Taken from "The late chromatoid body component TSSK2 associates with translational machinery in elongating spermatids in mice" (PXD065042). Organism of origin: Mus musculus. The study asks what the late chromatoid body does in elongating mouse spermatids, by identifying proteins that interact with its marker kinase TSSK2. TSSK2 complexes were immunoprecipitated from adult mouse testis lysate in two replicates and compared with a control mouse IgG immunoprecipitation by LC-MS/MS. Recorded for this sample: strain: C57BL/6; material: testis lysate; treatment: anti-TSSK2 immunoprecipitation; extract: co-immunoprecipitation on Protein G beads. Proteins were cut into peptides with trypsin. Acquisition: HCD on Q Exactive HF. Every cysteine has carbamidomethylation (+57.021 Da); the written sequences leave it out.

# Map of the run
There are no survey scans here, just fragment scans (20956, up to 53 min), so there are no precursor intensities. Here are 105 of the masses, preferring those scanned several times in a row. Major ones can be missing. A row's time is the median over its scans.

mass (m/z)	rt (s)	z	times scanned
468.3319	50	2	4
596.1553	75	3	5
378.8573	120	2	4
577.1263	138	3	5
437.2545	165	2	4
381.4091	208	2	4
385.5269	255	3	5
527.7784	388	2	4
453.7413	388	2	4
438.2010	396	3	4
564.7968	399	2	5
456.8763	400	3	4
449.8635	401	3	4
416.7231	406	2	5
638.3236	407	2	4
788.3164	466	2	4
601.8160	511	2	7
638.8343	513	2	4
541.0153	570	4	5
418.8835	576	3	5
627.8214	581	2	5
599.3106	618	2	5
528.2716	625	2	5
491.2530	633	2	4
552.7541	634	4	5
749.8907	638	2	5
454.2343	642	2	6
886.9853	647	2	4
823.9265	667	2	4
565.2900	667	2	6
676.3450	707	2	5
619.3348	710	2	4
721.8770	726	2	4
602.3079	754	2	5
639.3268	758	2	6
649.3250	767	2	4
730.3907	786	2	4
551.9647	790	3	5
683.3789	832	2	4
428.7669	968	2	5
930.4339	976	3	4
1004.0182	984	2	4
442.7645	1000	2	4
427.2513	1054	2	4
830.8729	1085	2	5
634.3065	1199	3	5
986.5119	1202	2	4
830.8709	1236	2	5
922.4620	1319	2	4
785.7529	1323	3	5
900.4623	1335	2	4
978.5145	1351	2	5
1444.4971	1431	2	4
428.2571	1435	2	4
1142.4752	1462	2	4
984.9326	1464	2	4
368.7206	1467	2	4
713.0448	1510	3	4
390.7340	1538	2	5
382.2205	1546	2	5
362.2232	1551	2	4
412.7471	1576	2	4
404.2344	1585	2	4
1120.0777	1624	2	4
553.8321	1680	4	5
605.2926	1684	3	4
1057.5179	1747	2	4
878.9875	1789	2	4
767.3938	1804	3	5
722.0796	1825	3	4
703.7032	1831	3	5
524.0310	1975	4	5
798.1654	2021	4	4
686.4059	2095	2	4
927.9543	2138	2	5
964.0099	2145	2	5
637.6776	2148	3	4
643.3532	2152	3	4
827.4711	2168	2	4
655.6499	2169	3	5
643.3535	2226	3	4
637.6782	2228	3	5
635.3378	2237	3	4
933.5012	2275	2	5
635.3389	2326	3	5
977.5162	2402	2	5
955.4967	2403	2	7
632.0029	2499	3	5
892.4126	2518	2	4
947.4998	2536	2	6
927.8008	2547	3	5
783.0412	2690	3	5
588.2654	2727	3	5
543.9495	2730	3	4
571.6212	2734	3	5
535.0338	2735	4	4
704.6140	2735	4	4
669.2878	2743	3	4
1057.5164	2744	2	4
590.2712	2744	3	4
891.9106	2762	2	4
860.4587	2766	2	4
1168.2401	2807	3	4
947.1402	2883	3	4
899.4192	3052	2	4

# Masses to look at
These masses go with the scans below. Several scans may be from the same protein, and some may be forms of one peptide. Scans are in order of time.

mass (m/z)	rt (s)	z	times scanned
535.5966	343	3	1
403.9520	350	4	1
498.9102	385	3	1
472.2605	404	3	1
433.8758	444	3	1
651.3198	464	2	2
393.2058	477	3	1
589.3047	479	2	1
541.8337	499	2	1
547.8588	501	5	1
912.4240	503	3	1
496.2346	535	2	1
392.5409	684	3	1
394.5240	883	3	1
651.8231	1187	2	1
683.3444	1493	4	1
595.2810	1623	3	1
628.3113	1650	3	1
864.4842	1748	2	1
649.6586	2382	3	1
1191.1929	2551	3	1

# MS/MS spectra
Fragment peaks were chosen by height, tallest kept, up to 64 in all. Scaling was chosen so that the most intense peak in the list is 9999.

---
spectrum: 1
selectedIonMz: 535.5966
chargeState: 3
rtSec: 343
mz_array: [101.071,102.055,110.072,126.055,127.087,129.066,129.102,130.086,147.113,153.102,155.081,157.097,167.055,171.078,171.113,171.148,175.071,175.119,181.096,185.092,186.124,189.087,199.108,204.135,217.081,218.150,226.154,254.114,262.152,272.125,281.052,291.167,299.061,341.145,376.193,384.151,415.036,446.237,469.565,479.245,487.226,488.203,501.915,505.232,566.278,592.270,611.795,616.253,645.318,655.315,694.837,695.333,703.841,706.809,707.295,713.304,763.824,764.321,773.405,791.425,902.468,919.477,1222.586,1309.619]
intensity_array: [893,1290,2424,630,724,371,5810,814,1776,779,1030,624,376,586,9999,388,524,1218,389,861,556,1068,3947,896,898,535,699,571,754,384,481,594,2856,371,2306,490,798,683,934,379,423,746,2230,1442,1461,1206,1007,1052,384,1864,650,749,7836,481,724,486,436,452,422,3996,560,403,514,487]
Assignment: TPPSSSEQPKSSTSGK - confident, 99%
Annotated peaks:
| m/z | ion |
|---|---|
| 147.11 | y1 |
| 204.14 | y2 |
| 291.17 | y3 |
| 479.25 | y5 |
| 566.28 | y6 |
| 791.43 | y8 |
| 919.48 | y9 |
| 1222.59 | y12 |
| 611.80 | y12 2+ |
| 1309.62 | y13 |
| 655.32 | y13 2+ |
| 703.84 | y14 2+ |
| 469.57 | y14 3+ |
| 501.92 | y15 3+ |
| 199.11 | b2 |
| 129.10 | y1-H2O |
| 130.09 | y1-NH3 |
| 186.12 | y2-H2O |
| 694.84 | y14-H2O 2+ |
| 695.33 | y14-NH3 2+ |
| 181.10 | b2-H2O |
| 171.11 | a2 |
| 157.10 | internal-PS-CO |
| 171.08 | internal-ST-H2O |
| 175.07 | internal-SS |
| 185.09 | internal-PS |
| 189.09 | internal-ST |
| 217.08 | internal-SE |
| 226.15 | internal-PK |
| 254.11 | internal-PSS-H2O |
| 272.13 | internal-PSS |
| 616.25 | internal-PSSSEQ |
| 101.07 | immonium Q |
| 102.06 | immonium E |

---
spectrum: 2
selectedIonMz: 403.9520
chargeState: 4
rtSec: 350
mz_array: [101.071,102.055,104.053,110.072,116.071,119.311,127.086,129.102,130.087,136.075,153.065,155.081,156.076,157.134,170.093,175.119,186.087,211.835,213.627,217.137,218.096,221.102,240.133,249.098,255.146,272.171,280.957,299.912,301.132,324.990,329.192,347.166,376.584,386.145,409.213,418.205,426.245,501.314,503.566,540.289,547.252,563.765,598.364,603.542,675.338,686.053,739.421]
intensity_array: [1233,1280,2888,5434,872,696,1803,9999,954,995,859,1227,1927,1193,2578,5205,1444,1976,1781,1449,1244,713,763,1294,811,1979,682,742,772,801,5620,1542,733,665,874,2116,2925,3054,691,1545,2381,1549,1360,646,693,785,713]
Assignment: NMLKGQHEKEAGDR - fairly confident, 90%
Annotated peaks:
| m/z | ion |
|---|---|
| 175.12 | y1 |
| 347.17 | y3 |
| 418.21 | y4 |
| 547.25 | y5 |
| 675.34 | y6 |
| 563.77 | y10 2+ |
| 218.10 | a2 |
| 101.07 | immonium Q |
| 102.06 | immonium E |
| 104.05 | immonium M |
| 110.07 | immonium H |

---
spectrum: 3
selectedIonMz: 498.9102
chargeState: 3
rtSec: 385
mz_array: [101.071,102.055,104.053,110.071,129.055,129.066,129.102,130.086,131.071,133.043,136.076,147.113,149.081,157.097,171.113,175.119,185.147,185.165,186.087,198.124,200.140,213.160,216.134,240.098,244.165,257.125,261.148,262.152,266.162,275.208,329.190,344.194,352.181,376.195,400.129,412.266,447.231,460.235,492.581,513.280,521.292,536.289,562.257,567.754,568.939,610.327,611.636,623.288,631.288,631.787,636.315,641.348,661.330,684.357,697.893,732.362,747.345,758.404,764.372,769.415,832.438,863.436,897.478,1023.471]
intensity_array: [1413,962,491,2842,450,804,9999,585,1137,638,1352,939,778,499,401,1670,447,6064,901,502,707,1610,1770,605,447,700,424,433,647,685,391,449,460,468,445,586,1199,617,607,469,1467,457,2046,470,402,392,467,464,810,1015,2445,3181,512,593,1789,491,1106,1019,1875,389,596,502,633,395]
Assignment: SKQQCVQDSMKR - confident, 99%
Annotated peaks:
| m/z | ion |
|---|---|
| 175.12 | y1 |
| 521.29 | y4 |
| 261.15 | y4 2+ |
| 636.32 | y5 |
| 764.37 | y6 |
| 863.44 | y7 |
| 1023.47 | y8 |
| 216.13 | b2 |
| 344.19 | b3 |
| 747.35 | y6-NH3 |
| 567.75 | y9-NH3 2+ |
| 631.29 | y10-H2O 2+ |
| 631.79 | y10-NH3 2+ |
| 198.12 | b2-H2O |
| 101.07 | immonium Q |
| 104.05 | immonium M |
| 133.04 | immonium C(cam) |

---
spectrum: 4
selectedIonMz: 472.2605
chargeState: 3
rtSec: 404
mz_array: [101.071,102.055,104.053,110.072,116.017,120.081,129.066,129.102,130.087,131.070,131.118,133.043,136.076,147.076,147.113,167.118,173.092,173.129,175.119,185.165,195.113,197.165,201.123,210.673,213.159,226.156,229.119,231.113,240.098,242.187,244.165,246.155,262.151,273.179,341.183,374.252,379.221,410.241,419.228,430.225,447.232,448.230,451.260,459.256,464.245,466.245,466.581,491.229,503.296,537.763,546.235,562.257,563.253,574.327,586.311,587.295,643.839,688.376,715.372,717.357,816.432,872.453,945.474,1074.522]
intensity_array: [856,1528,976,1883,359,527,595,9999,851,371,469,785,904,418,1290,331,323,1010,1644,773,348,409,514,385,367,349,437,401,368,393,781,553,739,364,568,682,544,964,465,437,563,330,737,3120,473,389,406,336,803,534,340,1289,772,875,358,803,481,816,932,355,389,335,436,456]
Assignment: KLVEEQNAEKAR - confident, 99%
Annotated peaks:
| m/z | ion |
|---|---|
| 175.12 | y1 |
| 246.16 | y2 |
| 374.25 | y3 |
| 503.30 | y4 |
| 574.33 | y5 |
| 688.38 | y6 |
| 816.43 | y7 |
| 945.47 | y8 |
| 1074.52 | y9 |
| 537.76 | y9 2+ |
| 587.30 | y10 2+ |
| 643.84 | y11 2+ |
| 242.19 | b2 |
| 448.23 | b8-NH3 2+ |
| 466.58 | parent-NH3 3+ |
| 101.07 | immonium Q |
| 102.06 | immonium E |

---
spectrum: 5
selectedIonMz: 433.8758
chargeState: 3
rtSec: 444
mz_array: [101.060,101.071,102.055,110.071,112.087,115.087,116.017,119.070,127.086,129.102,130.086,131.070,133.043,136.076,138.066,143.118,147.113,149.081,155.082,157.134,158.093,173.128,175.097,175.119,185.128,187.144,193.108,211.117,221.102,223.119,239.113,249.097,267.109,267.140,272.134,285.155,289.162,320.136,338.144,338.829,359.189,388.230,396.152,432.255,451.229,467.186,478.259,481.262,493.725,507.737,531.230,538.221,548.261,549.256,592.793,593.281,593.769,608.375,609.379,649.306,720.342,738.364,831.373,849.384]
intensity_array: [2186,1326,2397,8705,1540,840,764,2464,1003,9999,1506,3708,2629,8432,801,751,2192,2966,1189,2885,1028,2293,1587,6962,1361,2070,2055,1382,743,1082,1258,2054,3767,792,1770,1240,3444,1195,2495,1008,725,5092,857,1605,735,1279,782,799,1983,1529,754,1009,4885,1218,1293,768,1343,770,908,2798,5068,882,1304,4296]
Assignment: LAEHEATCVNR - confident, 99%
Annotated peaks:
| m/z | ion |
|---|---|
| 175.12 | y1 |
| 289.16 | y2 |
| 388.23 | y3 |
| 548.26 | y4 |
| 649.31 | y5 |
| 720.34 | y6 |
| 849.38 | y7 |
| 493.73 | y8 2+ |
| 593.77 | y10 2+ |
| 185.13 | b2 |
| 451.23 | b4 |
| 158.09 | y1-NH3 |
| 272.13 | y2-NH3 |
| 531.23 | y4-NH3 |
| 831.37 | y7-H2O |
| 157.13 | a2 |
| 320.14 | internal-AEH-H2O |
| 338.14 | internal-AEH |
| 396.15 | internal-EHE |
| 467.19 | internal-AEHE |
| 102.06 | immonium E |
| 110.07 | immonium H |
| 112.09 | immonium R-NH3 |
| 133.04 | immonium C(cam) |

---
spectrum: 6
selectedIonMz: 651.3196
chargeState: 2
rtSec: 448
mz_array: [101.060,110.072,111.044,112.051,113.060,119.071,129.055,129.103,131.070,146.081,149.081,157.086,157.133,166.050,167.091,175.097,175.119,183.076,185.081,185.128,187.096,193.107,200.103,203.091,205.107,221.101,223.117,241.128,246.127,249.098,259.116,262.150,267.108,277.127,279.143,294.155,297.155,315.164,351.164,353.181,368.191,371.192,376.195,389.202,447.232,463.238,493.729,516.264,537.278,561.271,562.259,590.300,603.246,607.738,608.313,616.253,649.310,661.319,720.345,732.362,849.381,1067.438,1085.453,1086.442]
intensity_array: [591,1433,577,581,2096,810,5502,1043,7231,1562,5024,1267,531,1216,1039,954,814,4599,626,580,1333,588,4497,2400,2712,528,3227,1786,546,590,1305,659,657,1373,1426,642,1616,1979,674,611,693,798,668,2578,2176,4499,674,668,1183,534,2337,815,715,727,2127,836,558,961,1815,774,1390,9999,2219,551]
Assignment: LAEHEATCVNR selected as M+2 - fairly confident, 85%
Annotated peaks:
| m/z | ion |
|---|---|
| 175.12 | y1 |
| 649.31 | y5 |
| 720.35 | y6 |
| 849.38 | y7 |
| 493.73 | y8 2+ |
| 185.13 | b2 |
| 562.26 | b5-H2O |
| 157.13 | a2 |
| 110.07 | immonium H |

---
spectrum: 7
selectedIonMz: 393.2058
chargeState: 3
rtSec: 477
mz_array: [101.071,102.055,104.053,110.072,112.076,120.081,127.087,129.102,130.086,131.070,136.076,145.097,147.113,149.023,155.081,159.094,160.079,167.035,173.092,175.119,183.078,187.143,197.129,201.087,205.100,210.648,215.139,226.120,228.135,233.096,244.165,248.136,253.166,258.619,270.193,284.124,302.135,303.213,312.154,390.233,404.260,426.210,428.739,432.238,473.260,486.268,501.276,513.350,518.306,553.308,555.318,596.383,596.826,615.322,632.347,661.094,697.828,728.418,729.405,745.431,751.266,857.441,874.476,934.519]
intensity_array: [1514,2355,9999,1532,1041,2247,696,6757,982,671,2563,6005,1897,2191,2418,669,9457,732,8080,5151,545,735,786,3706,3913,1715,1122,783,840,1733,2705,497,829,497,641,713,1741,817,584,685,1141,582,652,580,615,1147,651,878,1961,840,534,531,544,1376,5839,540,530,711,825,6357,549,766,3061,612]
Assignment: MTAELNNTKR - confident, 99%
Annotated peaks:
| m/z | ion |
|---|---|
| 175.12 | y1 |
| 303.21 | y2 |
| 404.26 | y3 |
| 518.31 | y4 |
| 632.35 | y5 |
| 745.43 | y6 |
| 874.48 | y7 |
| 473.26 | y8 2+ |
| 233.10 | b2 |
| 501.28 | y4-NH3 |
| 615.32 | y5-NH3 |
| 857.44 | y7-NH3 |
| 428.74 | y7-H2O 2+ |
| 205.10 | a2 |
| 284.12 | internal-TAE-H2O |
| 302.14 | internal-TAE |
| 102.06 | immonium E |
| 104.05 | immonium M |

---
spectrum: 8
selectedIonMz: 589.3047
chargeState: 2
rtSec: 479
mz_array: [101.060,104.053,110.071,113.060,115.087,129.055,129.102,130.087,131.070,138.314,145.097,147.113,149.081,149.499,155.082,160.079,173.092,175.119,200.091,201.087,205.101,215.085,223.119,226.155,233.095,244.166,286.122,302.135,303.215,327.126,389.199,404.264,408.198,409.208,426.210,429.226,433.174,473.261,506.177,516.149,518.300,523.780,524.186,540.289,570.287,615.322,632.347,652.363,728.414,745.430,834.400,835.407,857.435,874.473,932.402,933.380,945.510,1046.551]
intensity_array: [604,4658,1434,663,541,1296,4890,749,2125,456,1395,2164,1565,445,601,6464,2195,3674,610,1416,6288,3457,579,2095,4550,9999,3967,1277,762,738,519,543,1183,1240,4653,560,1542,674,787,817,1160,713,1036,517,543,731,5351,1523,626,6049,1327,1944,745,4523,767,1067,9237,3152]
The same neutral mass as scan 7, in a different charge state and at about the same time. Shared peaks include scan 7's y1, y2, y3, y4, y5, y6, y7 and y8 2+.
Assignment: MTAELNNTKR - confident, 99%
Annotated peaks:
| m/z | ion |
|---|---|
| 175.12 | y1 |
| 303.22 | y2 |
| 404.26 | y3 |
| 518.30 | y4 |
| 632.35 | y5 |
| 745.43 | y6 |
| 874.47 | y7 |
| 945.51 | y8 |
| 473.26 | y8 2+ |
| 1046.55 | y9 |
| 523.78 | y9 2+ |
| 233.10 | b2 |
| 433.17 | b4 |
| 615.32 | y5-NH3 |
| 728.41 | y6-NH3 |
| 857.44 | y7-NH3 |
| 429.23 | y7-NH3 2+ |
| 215.09 | b2-H2O |
| 286.12 | b3-H2O |
| 205.10 | a2 |
| 145.10 | internal-TA-CO |
| 155.08 | internal-TA-H2O |
| 173.09 | internal-TA |
| 201.09 | internal-AE |
| 302.14 | internal-TAE |
| 104.05 | immonium M |

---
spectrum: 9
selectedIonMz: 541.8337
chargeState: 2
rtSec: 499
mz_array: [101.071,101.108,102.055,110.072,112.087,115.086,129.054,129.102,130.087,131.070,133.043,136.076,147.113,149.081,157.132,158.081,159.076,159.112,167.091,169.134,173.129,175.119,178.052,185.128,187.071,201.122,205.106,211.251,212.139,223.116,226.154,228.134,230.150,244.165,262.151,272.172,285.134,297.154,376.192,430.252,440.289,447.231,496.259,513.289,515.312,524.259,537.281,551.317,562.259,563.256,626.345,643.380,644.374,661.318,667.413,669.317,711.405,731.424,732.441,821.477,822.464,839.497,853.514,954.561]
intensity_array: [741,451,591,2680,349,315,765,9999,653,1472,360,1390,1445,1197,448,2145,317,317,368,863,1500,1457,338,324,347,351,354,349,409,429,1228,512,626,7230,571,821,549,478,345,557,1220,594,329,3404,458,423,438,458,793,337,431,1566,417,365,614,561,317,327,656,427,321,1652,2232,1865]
Assignment: KTSVVQPVPK - confident, 99%
Annotated peaks:
| m/z | ion |
|---|---|
| 147.11 | y1 |
| 244.17 | y2 |
| 440.29 | y4 |
| 667.41 | y6 |
| 853.51 | y8 |
| 954.56 | y9 |
| 230.15 | b2 |
| 643.38 | b6 |
| 839.50 | b8 |
| 129.10 | y1-H2O |
| 130.09 | y1-NH3 |
| 226.15 | y2-H2O |
| 551.32 | y5-NH3 |
| 212.14 | b2-H2O |
| 626.35 | b6-NH3 |
| 822.46 | b8-NH3 |
| 101.11 | a1 |
| 101.07 | immonium Q |

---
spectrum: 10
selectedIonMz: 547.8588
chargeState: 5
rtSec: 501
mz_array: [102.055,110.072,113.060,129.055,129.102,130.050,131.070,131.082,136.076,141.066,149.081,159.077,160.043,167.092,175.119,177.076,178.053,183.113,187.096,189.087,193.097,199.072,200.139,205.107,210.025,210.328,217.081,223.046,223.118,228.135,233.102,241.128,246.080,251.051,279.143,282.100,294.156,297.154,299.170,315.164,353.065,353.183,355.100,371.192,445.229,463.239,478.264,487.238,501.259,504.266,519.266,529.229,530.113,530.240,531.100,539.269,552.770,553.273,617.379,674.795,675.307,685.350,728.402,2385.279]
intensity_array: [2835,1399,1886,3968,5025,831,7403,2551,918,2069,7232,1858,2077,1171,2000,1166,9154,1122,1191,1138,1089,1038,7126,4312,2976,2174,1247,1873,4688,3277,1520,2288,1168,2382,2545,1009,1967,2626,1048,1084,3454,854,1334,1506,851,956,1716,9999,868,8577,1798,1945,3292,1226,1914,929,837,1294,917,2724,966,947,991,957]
Assignment: NLAKPGVTSTSDSEDEDDQEGEKKR - fairly confident, 90%
Annotated peaks:
| m/z | ion |
|---|---|
| 175.12 | y1 |
| 617.38 | y5 |
| 552.77 | y9 2+ |
| 674.80 | y11 2+ |
| 228.14 | b2 |
| 299.17 | b3 |
| 728.40 | y6-H2O |
| 200.14 | a2 |
| 102.06 | immonium E |

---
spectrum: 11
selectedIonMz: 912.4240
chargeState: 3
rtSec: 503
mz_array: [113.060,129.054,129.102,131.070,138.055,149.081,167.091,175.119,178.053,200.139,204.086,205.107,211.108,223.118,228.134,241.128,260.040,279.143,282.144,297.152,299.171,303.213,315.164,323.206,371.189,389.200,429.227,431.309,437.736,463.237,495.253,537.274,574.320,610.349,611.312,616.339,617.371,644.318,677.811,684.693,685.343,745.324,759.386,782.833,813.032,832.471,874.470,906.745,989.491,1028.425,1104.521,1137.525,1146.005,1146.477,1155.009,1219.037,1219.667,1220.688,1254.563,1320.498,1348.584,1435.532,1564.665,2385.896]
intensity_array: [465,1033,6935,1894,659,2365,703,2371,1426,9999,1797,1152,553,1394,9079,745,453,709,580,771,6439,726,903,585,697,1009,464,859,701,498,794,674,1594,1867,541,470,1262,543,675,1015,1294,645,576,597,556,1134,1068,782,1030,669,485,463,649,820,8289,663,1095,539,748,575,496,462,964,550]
The same neutral mass as scan 10, at another charge and at about the same time. The peaks in common include that scan's b2, b3, y1 and y5.
Assignment: NLAKPGVTSTSDSEDEDDQEGEKKR - confident, 99%
Annotated peaks:
| m/z | ion |
|---|---|
| 175.12 | y1 |
| 303.21 | y2 |
| 431.31 | y3 |
| 617.37 | y5 |
| 874.47 | y7 |
| 437.74 | y7 2+ |
| 989.49 | y8 |
| 495.25 | y8 2+ |
| 1104.52 | y9 |
| 1348.58 | y11 |
| 1564.67 | y13 |
| 782.83 | y13 2+ |
| 1028.43 | y18 2+ |
| 1155.01 | y21 2+ |
| 1219.04 | y22 2+ |
| 813.03 | y22 3+ |
| 1254.56 | y23 2+ |
| 228.13 | b2 |
| 299.17 | b3 |
| 429.23 | y7-NH3 2+ |
| 1146.01 | y21-H2O 2+ |
| 1146.48 | y21-NH3 2+ |
| 211.11 | b2-NH3 |
| 282.14 | b3-NH3 |
| 685.34 | b14-H2O 2+ |
| 200.14 | a2 |
| 906.75 | parent-NH3 3+ |
| 297.15 | internal-GEK-H2O |
| 315.16 | internal-GEK |
| 389.20 | internal-VTST |

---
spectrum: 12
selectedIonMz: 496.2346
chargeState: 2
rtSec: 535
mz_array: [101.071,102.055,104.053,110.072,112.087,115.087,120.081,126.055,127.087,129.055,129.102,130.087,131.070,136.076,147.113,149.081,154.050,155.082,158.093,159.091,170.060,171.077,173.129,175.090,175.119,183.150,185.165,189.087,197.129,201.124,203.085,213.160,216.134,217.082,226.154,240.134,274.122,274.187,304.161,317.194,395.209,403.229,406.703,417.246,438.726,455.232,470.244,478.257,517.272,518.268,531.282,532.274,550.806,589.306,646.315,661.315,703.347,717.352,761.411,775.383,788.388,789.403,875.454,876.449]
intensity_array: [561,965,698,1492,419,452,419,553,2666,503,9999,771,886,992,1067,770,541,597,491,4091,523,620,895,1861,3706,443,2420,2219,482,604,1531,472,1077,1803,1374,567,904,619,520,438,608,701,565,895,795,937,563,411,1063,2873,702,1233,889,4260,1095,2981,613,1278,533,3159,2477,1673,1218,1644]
Assignment: SEWASQQR - confident, 98%
Annotated peaks:
| m/z | ion |
|---|---|
| 175.12 | y1 |
| 518.27 | y4 |
| 589.31 | y5 |
| 775.38 | y6 |
| 217.08 | b2 |
| 158.09 | y1-NH3 |
| 189.09 | a2 |
| 101.07 | immonium Q |
| 102.06 | immonium E |
| 112.09 | immonium R-NH3 |
| 159.09 | immonium W |

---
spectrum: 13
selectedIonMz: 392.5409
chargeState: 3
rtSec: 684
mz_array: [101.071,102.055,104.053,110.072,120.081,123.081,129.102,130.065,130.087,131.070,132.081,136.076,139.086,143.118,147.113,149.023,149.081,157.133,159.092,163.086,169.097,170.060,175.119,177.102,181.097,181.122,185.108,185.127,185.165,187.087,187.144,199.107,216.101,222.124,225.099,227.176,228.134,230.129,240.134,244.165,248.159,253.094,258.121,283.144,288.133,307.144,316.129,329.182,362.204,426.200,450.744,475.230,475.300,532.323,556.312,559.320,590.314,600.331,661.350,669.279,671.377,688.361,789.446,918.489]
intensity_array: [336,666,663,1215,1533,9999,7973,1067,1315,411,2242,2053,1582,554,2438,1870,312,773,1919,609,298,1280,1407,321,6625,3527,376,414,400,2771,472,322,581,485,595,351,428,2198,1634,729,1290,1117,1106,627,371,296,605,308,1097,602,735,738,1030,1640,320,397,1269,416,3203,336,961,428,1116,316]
Assignment: AWEKADINTK - confident, 99%
Annotated peaks:
| m/z | ion |
|---|---|
| 147.11 | y1 |
| 248.16 | y2 |
| 362.20 | y3 |
| 590.31 | y5 |
| 661.35 | y6 |
| 789.45 | y7 |
| 918.49 | y8 |
| 258.12 | b2 |
| 129.10 | y1-H2O |
| 130.09 | y1-NH3 |
| 450.74 | y8-H2O 2+ |
| 230.13 | a2 |
| 329.18 | internal-EKA |
| 102.06 | immonium E |
| 159.09 | immonium W |

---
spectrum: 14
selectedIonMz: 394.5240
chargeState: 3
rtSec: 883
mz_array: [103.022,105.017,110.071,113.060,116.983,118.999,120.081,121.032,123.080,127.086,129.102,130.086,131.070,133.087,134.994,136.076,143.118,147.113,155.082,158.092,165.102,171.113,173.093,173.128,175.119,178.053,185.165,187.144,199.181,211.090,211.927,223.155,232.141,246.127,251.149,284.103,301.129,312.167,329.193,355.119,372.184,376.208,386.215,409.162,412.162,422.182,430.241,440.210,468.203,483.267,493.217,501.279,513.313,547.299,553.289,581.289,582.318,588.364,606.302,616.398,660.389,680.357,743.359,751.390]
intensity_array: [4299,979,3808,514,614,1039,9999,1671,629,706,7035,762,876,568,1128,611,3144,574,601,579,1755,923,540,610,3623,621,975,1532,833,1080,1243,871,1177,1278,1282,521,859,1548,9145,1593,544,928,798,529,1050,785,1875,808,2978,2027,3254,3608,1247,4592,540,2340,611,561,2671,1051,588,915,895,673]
Assignment: FQYHLASCR - fairly confident, 85%
Annotated peaks:
| m/z | ion |
|---|---|
| 175.12 | y1 |
| 422.18 | y3 |
| 493.22 | y4 |
| 606.30 | y5 |
| 743.36 | y6 |
| 372.18 | y6 2+ |
| 158.09 | y1-NH3 |
| 110.07 | immonium H |
| 120.08 | immonium F |
| 136.08 | immonium Y |
Probably co-isolated: GCHLLVATPGR, charge 3, m/z 394.21; its peaks: y2 232.14, y3 329.19, b3 355.12, y4 430.24, b4 468.20, y5 501.28, b5 581.29, b6 680.36, b7 751.39

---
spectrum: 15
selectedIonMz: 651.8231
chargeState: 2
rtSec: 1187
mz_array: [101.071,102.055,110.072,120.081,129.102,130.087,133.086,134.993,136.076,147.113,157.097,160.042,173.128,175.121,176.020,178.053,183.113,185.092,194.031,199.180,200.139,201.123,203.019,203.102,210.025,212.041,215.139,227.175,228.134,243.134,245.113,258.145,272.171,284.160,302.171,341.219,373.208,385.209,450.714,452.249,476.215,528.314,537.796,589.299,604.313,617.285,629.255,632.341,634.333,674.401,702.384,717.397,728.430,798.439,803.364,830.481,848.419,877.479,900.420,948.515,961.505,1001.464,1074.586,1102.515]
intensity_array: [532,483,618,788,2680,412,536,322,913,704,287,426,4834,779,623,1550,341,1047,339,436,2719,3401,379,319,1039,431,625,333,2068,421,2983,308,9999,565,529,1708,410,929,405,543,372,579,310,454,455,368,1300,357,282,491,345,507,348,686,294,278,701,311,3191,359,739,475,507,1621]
Assignment: TVTTPWTEDPR - confident, 99%
Annotated peaks:
| m/z | ion |
|---|---|
| 175.12 | y1 |
| 272.17 | y2 |
| 617.29 | y5 |
| 803.36 | y6 |
| 900.42 | y7 |
| 450.71 | y7 2+ |
| 1001.46 | y8 |
| 1102.52 | y9 |
| 201.12 | b2 |
| 302.17 | b3 |
| 183.11 | b2-H2O |
| 284.16 | b3-H2O |
| 385.21 | b4-H2O |
| 173.13 | a2 |
| 185.09 | internal-TT-H2O |
| 203.10 | internal-TT |
| 629.26 | internal-PWTED |
| 102.06 | immonium E |

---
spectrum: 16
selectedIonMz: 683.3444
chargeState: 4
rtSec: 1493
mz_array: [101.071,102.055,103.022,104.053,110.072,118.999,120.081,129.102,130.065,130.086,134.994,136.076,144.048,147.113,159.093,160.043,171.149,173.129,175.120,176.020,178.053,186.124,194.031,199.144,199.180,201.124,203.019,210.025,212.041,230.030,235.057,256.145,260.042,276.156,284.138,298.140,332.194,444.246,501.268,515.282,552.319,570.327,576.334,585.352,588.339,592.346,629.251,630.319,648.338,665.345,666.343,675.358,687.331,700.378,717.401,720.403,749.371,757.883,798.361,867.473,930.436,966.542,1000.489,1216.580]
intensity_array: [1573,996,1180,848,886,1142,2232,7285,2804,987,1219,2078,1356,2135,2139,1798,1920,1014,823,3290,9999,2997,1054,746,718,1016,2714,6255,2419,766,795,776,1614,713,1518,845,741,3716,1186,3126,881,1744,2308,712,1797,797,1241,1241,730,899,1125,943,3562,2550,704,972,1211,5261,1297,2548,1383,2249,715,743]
Assignment: GKTVTTPWTEDPRLFADQGDAPAEK - fairly confident, 90%
Annotated peaks:
| m/z | ion |
|---|---|
| 147.11 | y1 |
| 276.16 | y2 |
| 444.25 | y4 |
| 515.28 | y5 |
| 687.33 | y7 |
| 757.88 | y14 2+ |
| 930.44 | y17 2+ |
| 186.12 | b2 |
| 588.34 | b6 |
| 1216.58 | b11 |
| 129.10 | y1-H2O |
| 130.09 | y1-NH3 |
| 798.36 | y8-NH3 |
| 749.37 | y14-NH3 2+ |
| 570.33 | b6-H2O |
| 298.14 | internal-PAE |
| 585.35 | internal-PRLFA |
| 700.38 | internal-PRLFAD |
| 101.07 | immonium Q |
| 102.06 | immonium E |
| 120.08 | immonium F |
| 159.09 | immonium W |

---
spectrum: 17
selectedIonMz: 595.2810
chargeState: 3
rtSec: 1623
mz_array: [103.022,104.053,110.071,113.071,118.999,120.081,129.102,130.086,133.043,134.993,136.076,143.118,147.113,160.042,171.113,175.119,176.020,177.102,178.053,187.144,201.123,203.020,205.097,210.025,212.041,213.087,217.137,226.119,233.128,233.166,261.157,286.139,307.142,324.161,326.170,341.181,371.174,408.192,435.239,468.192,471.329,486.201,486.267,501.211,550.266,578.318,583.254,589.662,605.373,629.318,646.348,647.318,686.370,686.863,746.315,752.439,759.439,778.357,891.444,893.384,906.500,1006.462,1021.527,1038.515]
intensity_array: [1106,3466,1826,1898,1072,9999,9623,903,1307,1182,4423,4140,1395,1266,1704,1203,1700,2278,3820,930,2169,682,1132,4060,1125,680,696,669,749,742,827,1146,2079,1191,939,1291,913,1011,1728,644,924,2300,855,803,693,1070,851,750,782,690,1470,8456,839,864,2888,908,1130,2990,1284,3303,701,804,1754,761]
Assignment: CPLDPYFIMPDKCK - confident, 99%
Annotated peaks:
| m/z | ion |
|---|---|
| 147.11 | y1 |
| 307.14 | y2 |
| 435.24 | y3 |
| 550.27 | y4 |
| 647.32 | y5 |
| 324.16 | y5 2+ |
| 778.36 | y6 |
| 891.44 | y7 |
| 1038.52 | y8 |
| 371.17 | b3 |
| 486.20 | b4 |
| 583.25 | b5 |
| 746.32 | b6 |
| 893.38 | b7 |
| 1006.46 | b8 |
| 129.10 | y1-H2O |
| 130.09 | y1-NH3 |
| 468.19 | b4-H2O |
| 133.04 | a1 |
| 213.09 | internal-DP |
| 233.17 | internal-FI-CO |
| 261.16 | internal-FI |
| 326.17 | internal-PLD |
| 341.18 | internal-PDK |
| 408.19 | internal-PYF |
| 501.21 | internal-PDKC |
| 104.05 | immonium M |
| 120.08 | immonium F |
| 136.08 | immonium Y |

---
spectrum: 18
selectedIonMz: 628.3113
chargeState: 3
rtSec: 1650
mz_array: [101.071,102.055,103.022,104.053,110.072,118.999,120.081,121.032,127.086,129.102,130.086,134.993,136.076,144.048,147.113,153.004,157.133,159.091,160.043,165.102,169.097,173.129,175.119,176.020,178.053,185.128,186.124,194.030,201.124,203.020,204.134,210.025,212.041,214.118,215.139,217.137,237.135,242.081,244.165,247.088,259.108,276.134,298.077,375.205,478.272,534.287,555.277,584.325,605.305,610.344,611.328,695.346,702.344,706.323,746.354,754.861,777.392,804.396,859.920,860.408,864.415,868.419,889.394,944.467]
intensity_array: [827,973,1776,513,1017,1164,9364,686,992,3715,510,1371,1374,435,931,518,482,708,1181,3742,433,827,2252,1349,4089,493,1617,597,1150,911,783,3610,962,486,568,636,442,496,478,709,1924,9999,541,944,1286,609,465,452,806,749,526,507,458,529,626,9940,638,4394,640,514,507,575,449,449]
Assignment: FQVPSDRECLSFLER - fairly confident, 90%
Annotated peaks:
| m/z | ion |
|---|---|
| 175.12 | y1 |
| 605.31 | y9 2+ |
| 754.86 | y12 2+ |
| 804.40 | y13 2+ |
| 868.42 | y14 2+ |
| 276.13 | b2 |
| 375.21 | b3 |
| 746.35 | y12-NH3 2+ |
| 259.11 | b2-NH3 |
| 173.13 | internal-LS-CO |
| 201.12 | internal-LS |
| 101.07 | immonium Q |
| 102.06 | immonium E |
| 120.08 | immonium F |

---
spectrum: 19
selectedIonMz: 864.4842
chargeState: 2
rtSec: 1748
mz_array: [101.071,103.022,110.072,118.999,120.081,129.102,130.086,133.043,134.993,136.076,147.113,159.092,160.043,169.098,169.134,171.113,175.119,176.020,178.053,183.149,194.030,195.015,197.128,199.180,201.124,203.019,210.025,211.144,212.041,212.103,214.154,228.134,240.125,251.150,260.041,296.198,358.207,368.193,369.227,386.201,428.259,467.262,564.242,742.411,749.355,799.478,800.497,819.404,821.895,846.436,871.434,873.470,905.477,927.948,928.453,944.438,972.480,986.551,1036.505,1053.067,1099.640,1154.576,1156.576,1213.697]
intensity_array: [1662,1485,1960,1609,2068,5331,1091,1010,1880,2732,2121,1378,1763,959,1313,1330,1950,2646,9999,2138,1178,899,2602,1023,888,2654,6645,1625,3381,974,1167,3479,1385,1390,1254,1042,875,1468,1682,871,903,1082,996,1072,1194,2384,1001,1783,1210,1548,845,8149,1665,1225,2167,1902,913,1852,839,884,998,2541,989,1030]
Assignment: VQSSLNLIPDNSSLLK - fairly confident, 90%
Annotated peaks:
| m/z | ion |
|---|---|
| 147.11 | y1 |
| 873.47 | y8 |
| 986.55 | y9 |
| 1099.64 | y10 |
| 1213.70 | y11 |
| 228.13 | b2 |
| 742.41 | b7 |
| 129.10 | y1-H2O |
| 130.09 | y1-NH3 |
| 101.07 | immonium Q |

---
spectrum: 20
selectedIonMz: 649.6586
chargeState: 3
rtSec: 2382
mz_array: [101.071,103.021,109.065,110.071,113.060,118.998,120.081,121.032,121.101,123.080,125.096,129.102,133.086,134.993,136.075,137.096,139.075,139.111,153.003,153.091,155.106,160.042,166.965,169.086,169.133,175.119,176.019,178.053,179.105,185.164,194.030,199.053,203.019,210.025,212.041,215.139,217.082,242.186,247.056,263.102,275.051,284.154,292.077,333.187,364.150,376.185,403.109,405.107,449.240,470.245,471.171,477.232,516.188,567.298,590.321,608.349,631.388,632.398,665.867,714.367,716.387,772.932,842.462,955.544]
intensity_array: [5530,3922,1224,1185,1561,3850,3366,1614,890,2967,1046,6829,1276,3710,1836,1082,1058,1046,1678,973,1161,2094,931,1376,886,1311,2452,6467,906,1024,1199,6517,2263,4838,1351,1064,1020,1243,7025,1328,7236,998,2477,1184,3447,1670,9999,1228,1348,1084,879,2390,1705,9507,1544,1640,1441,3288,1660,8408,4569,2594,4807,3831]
Assignment: CMQ(-nh3)LTDFILKFPHSAR - leaning, 75%
Annotated peaks:
| m/z | ion |
|---|---|
| 175.12 | y1 |
| 333.19 | y3 |
| 470.25 | y4 |
| 567.30 | y5 |
| 284.15 | y5 2+ |
| 714.37 | y6 |
| 842.46 | y7 |
| 955.54 | y8 |
| 608.35 | y10 2+ |
| 665.87 | y11 2+ |
| 716.39 | y12 2+ |
| 772.93 | y13 2+ |
| 292.08 | b2 |
| 403.11 | b3 |
| 516.19 | b4 |
| 364.15 | internal-TDF |
| 376.19 | internal-DFI |
| 477.23 | internal-LTDF |
| 110.07 | immonium H |
| 120.08 | immonium F |

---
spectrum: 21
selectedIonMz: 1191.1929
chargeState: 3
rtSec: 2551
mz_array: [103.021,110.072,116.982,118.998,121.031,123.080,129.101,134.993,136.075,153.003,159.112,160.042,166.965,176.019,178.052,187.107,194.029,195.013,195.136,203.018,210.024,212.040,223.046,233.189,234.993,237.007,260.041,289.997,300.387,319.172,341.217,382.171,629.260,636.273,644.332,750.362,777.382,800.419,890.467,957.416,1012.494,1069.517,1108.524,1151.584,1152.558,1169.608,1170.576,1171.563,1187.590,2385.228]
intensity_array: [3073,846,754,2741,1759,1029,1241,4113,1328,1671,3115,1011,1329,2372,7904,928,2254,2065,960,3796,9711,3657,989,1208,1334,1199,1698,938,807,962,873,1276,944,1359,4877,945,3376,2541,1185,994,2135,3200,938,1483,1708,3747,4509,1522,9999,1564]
Assignment: not identified

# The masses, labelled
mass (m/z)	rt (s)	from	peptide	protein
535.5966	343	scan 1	TPPSSSEQPKSSTSGK	Scml2
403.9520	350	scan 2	NMLKGQHEKEAGDR	Psip1
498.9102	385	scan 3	SKQQCVQDSMKR	Trim25
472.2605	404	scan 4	KLVEEQNAEKAR	Dnajc21
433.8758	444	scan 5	LAEHEATCVNR	Gtsf1l
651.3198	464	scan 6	LAEHEATCVNR selected as M+2	Gtsf1l
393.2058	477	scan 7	MTAELNNTKR	Cep72
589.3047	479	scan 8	MTAELNNTKR	Cep72
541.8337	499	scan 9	KTSVVQPVPK	Scml2
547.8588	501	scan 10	NLAKPGVTSTSDSEDEDDQEGEKKR	Psip1
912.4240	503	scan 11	NLAKPGVTSTSDSEDEDDQEGEKKR	Psip1
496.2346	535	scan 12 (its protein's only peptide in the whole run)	SEWASQQR	Pask (rests on one peptide)
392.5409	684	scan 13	AWEKADINTK	Rpl14
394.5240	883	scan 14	FQYHLASCR	Gtsf1l
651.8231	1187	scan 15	TVTTPWTEDPR	Scml2
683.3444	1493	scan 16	GKTVTTPWTEDPRLFADQGDAPAEK	Scml2
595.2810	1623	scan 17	CPLDPYFIMPDKCK	Mcm5
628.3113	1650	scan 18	FQVPSDRECLSFLER	Cep72
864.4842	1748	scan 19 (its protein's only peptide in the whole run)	VQSSLNLIPDNSSLLK	Nfatc2ip (rests on one peptide)
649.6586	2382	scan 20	CMQ(-nh3)LTDFILKFPHSAR (uncertain)	Rpl14, if the peptide is right
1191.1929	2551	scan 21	unlabelled	-

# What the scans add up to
- Scans 1, 9, 15 and 16: 4 peptides of Scm polycomb group protein like 2 (Scml2, B1AVB3). These scans cover residues 360-384, 619-634 and 651-660 of its 969 residues.
- Scans 2, 10 and 11: 2 peptides of PC4 and SFRS1-interacting protein (Psip1, Q99JF8). These scans cover residues 262-286 and 299-312 of its 528 residues.
- Scans 5, 6 and 14: 2 peptides of Gametocyte-specific factor 1-like (Gtsf1l, Q9CWD0). These scans cover residues 22-30 and 56-66 of its 151 residues.
- Scans 7, 8 and 18: 2 peptides of Centrosomal protein of 72 kDa (Cep72, Q9D3R3). These scans cover residues 340-354 and 501-510 of its 646 residues.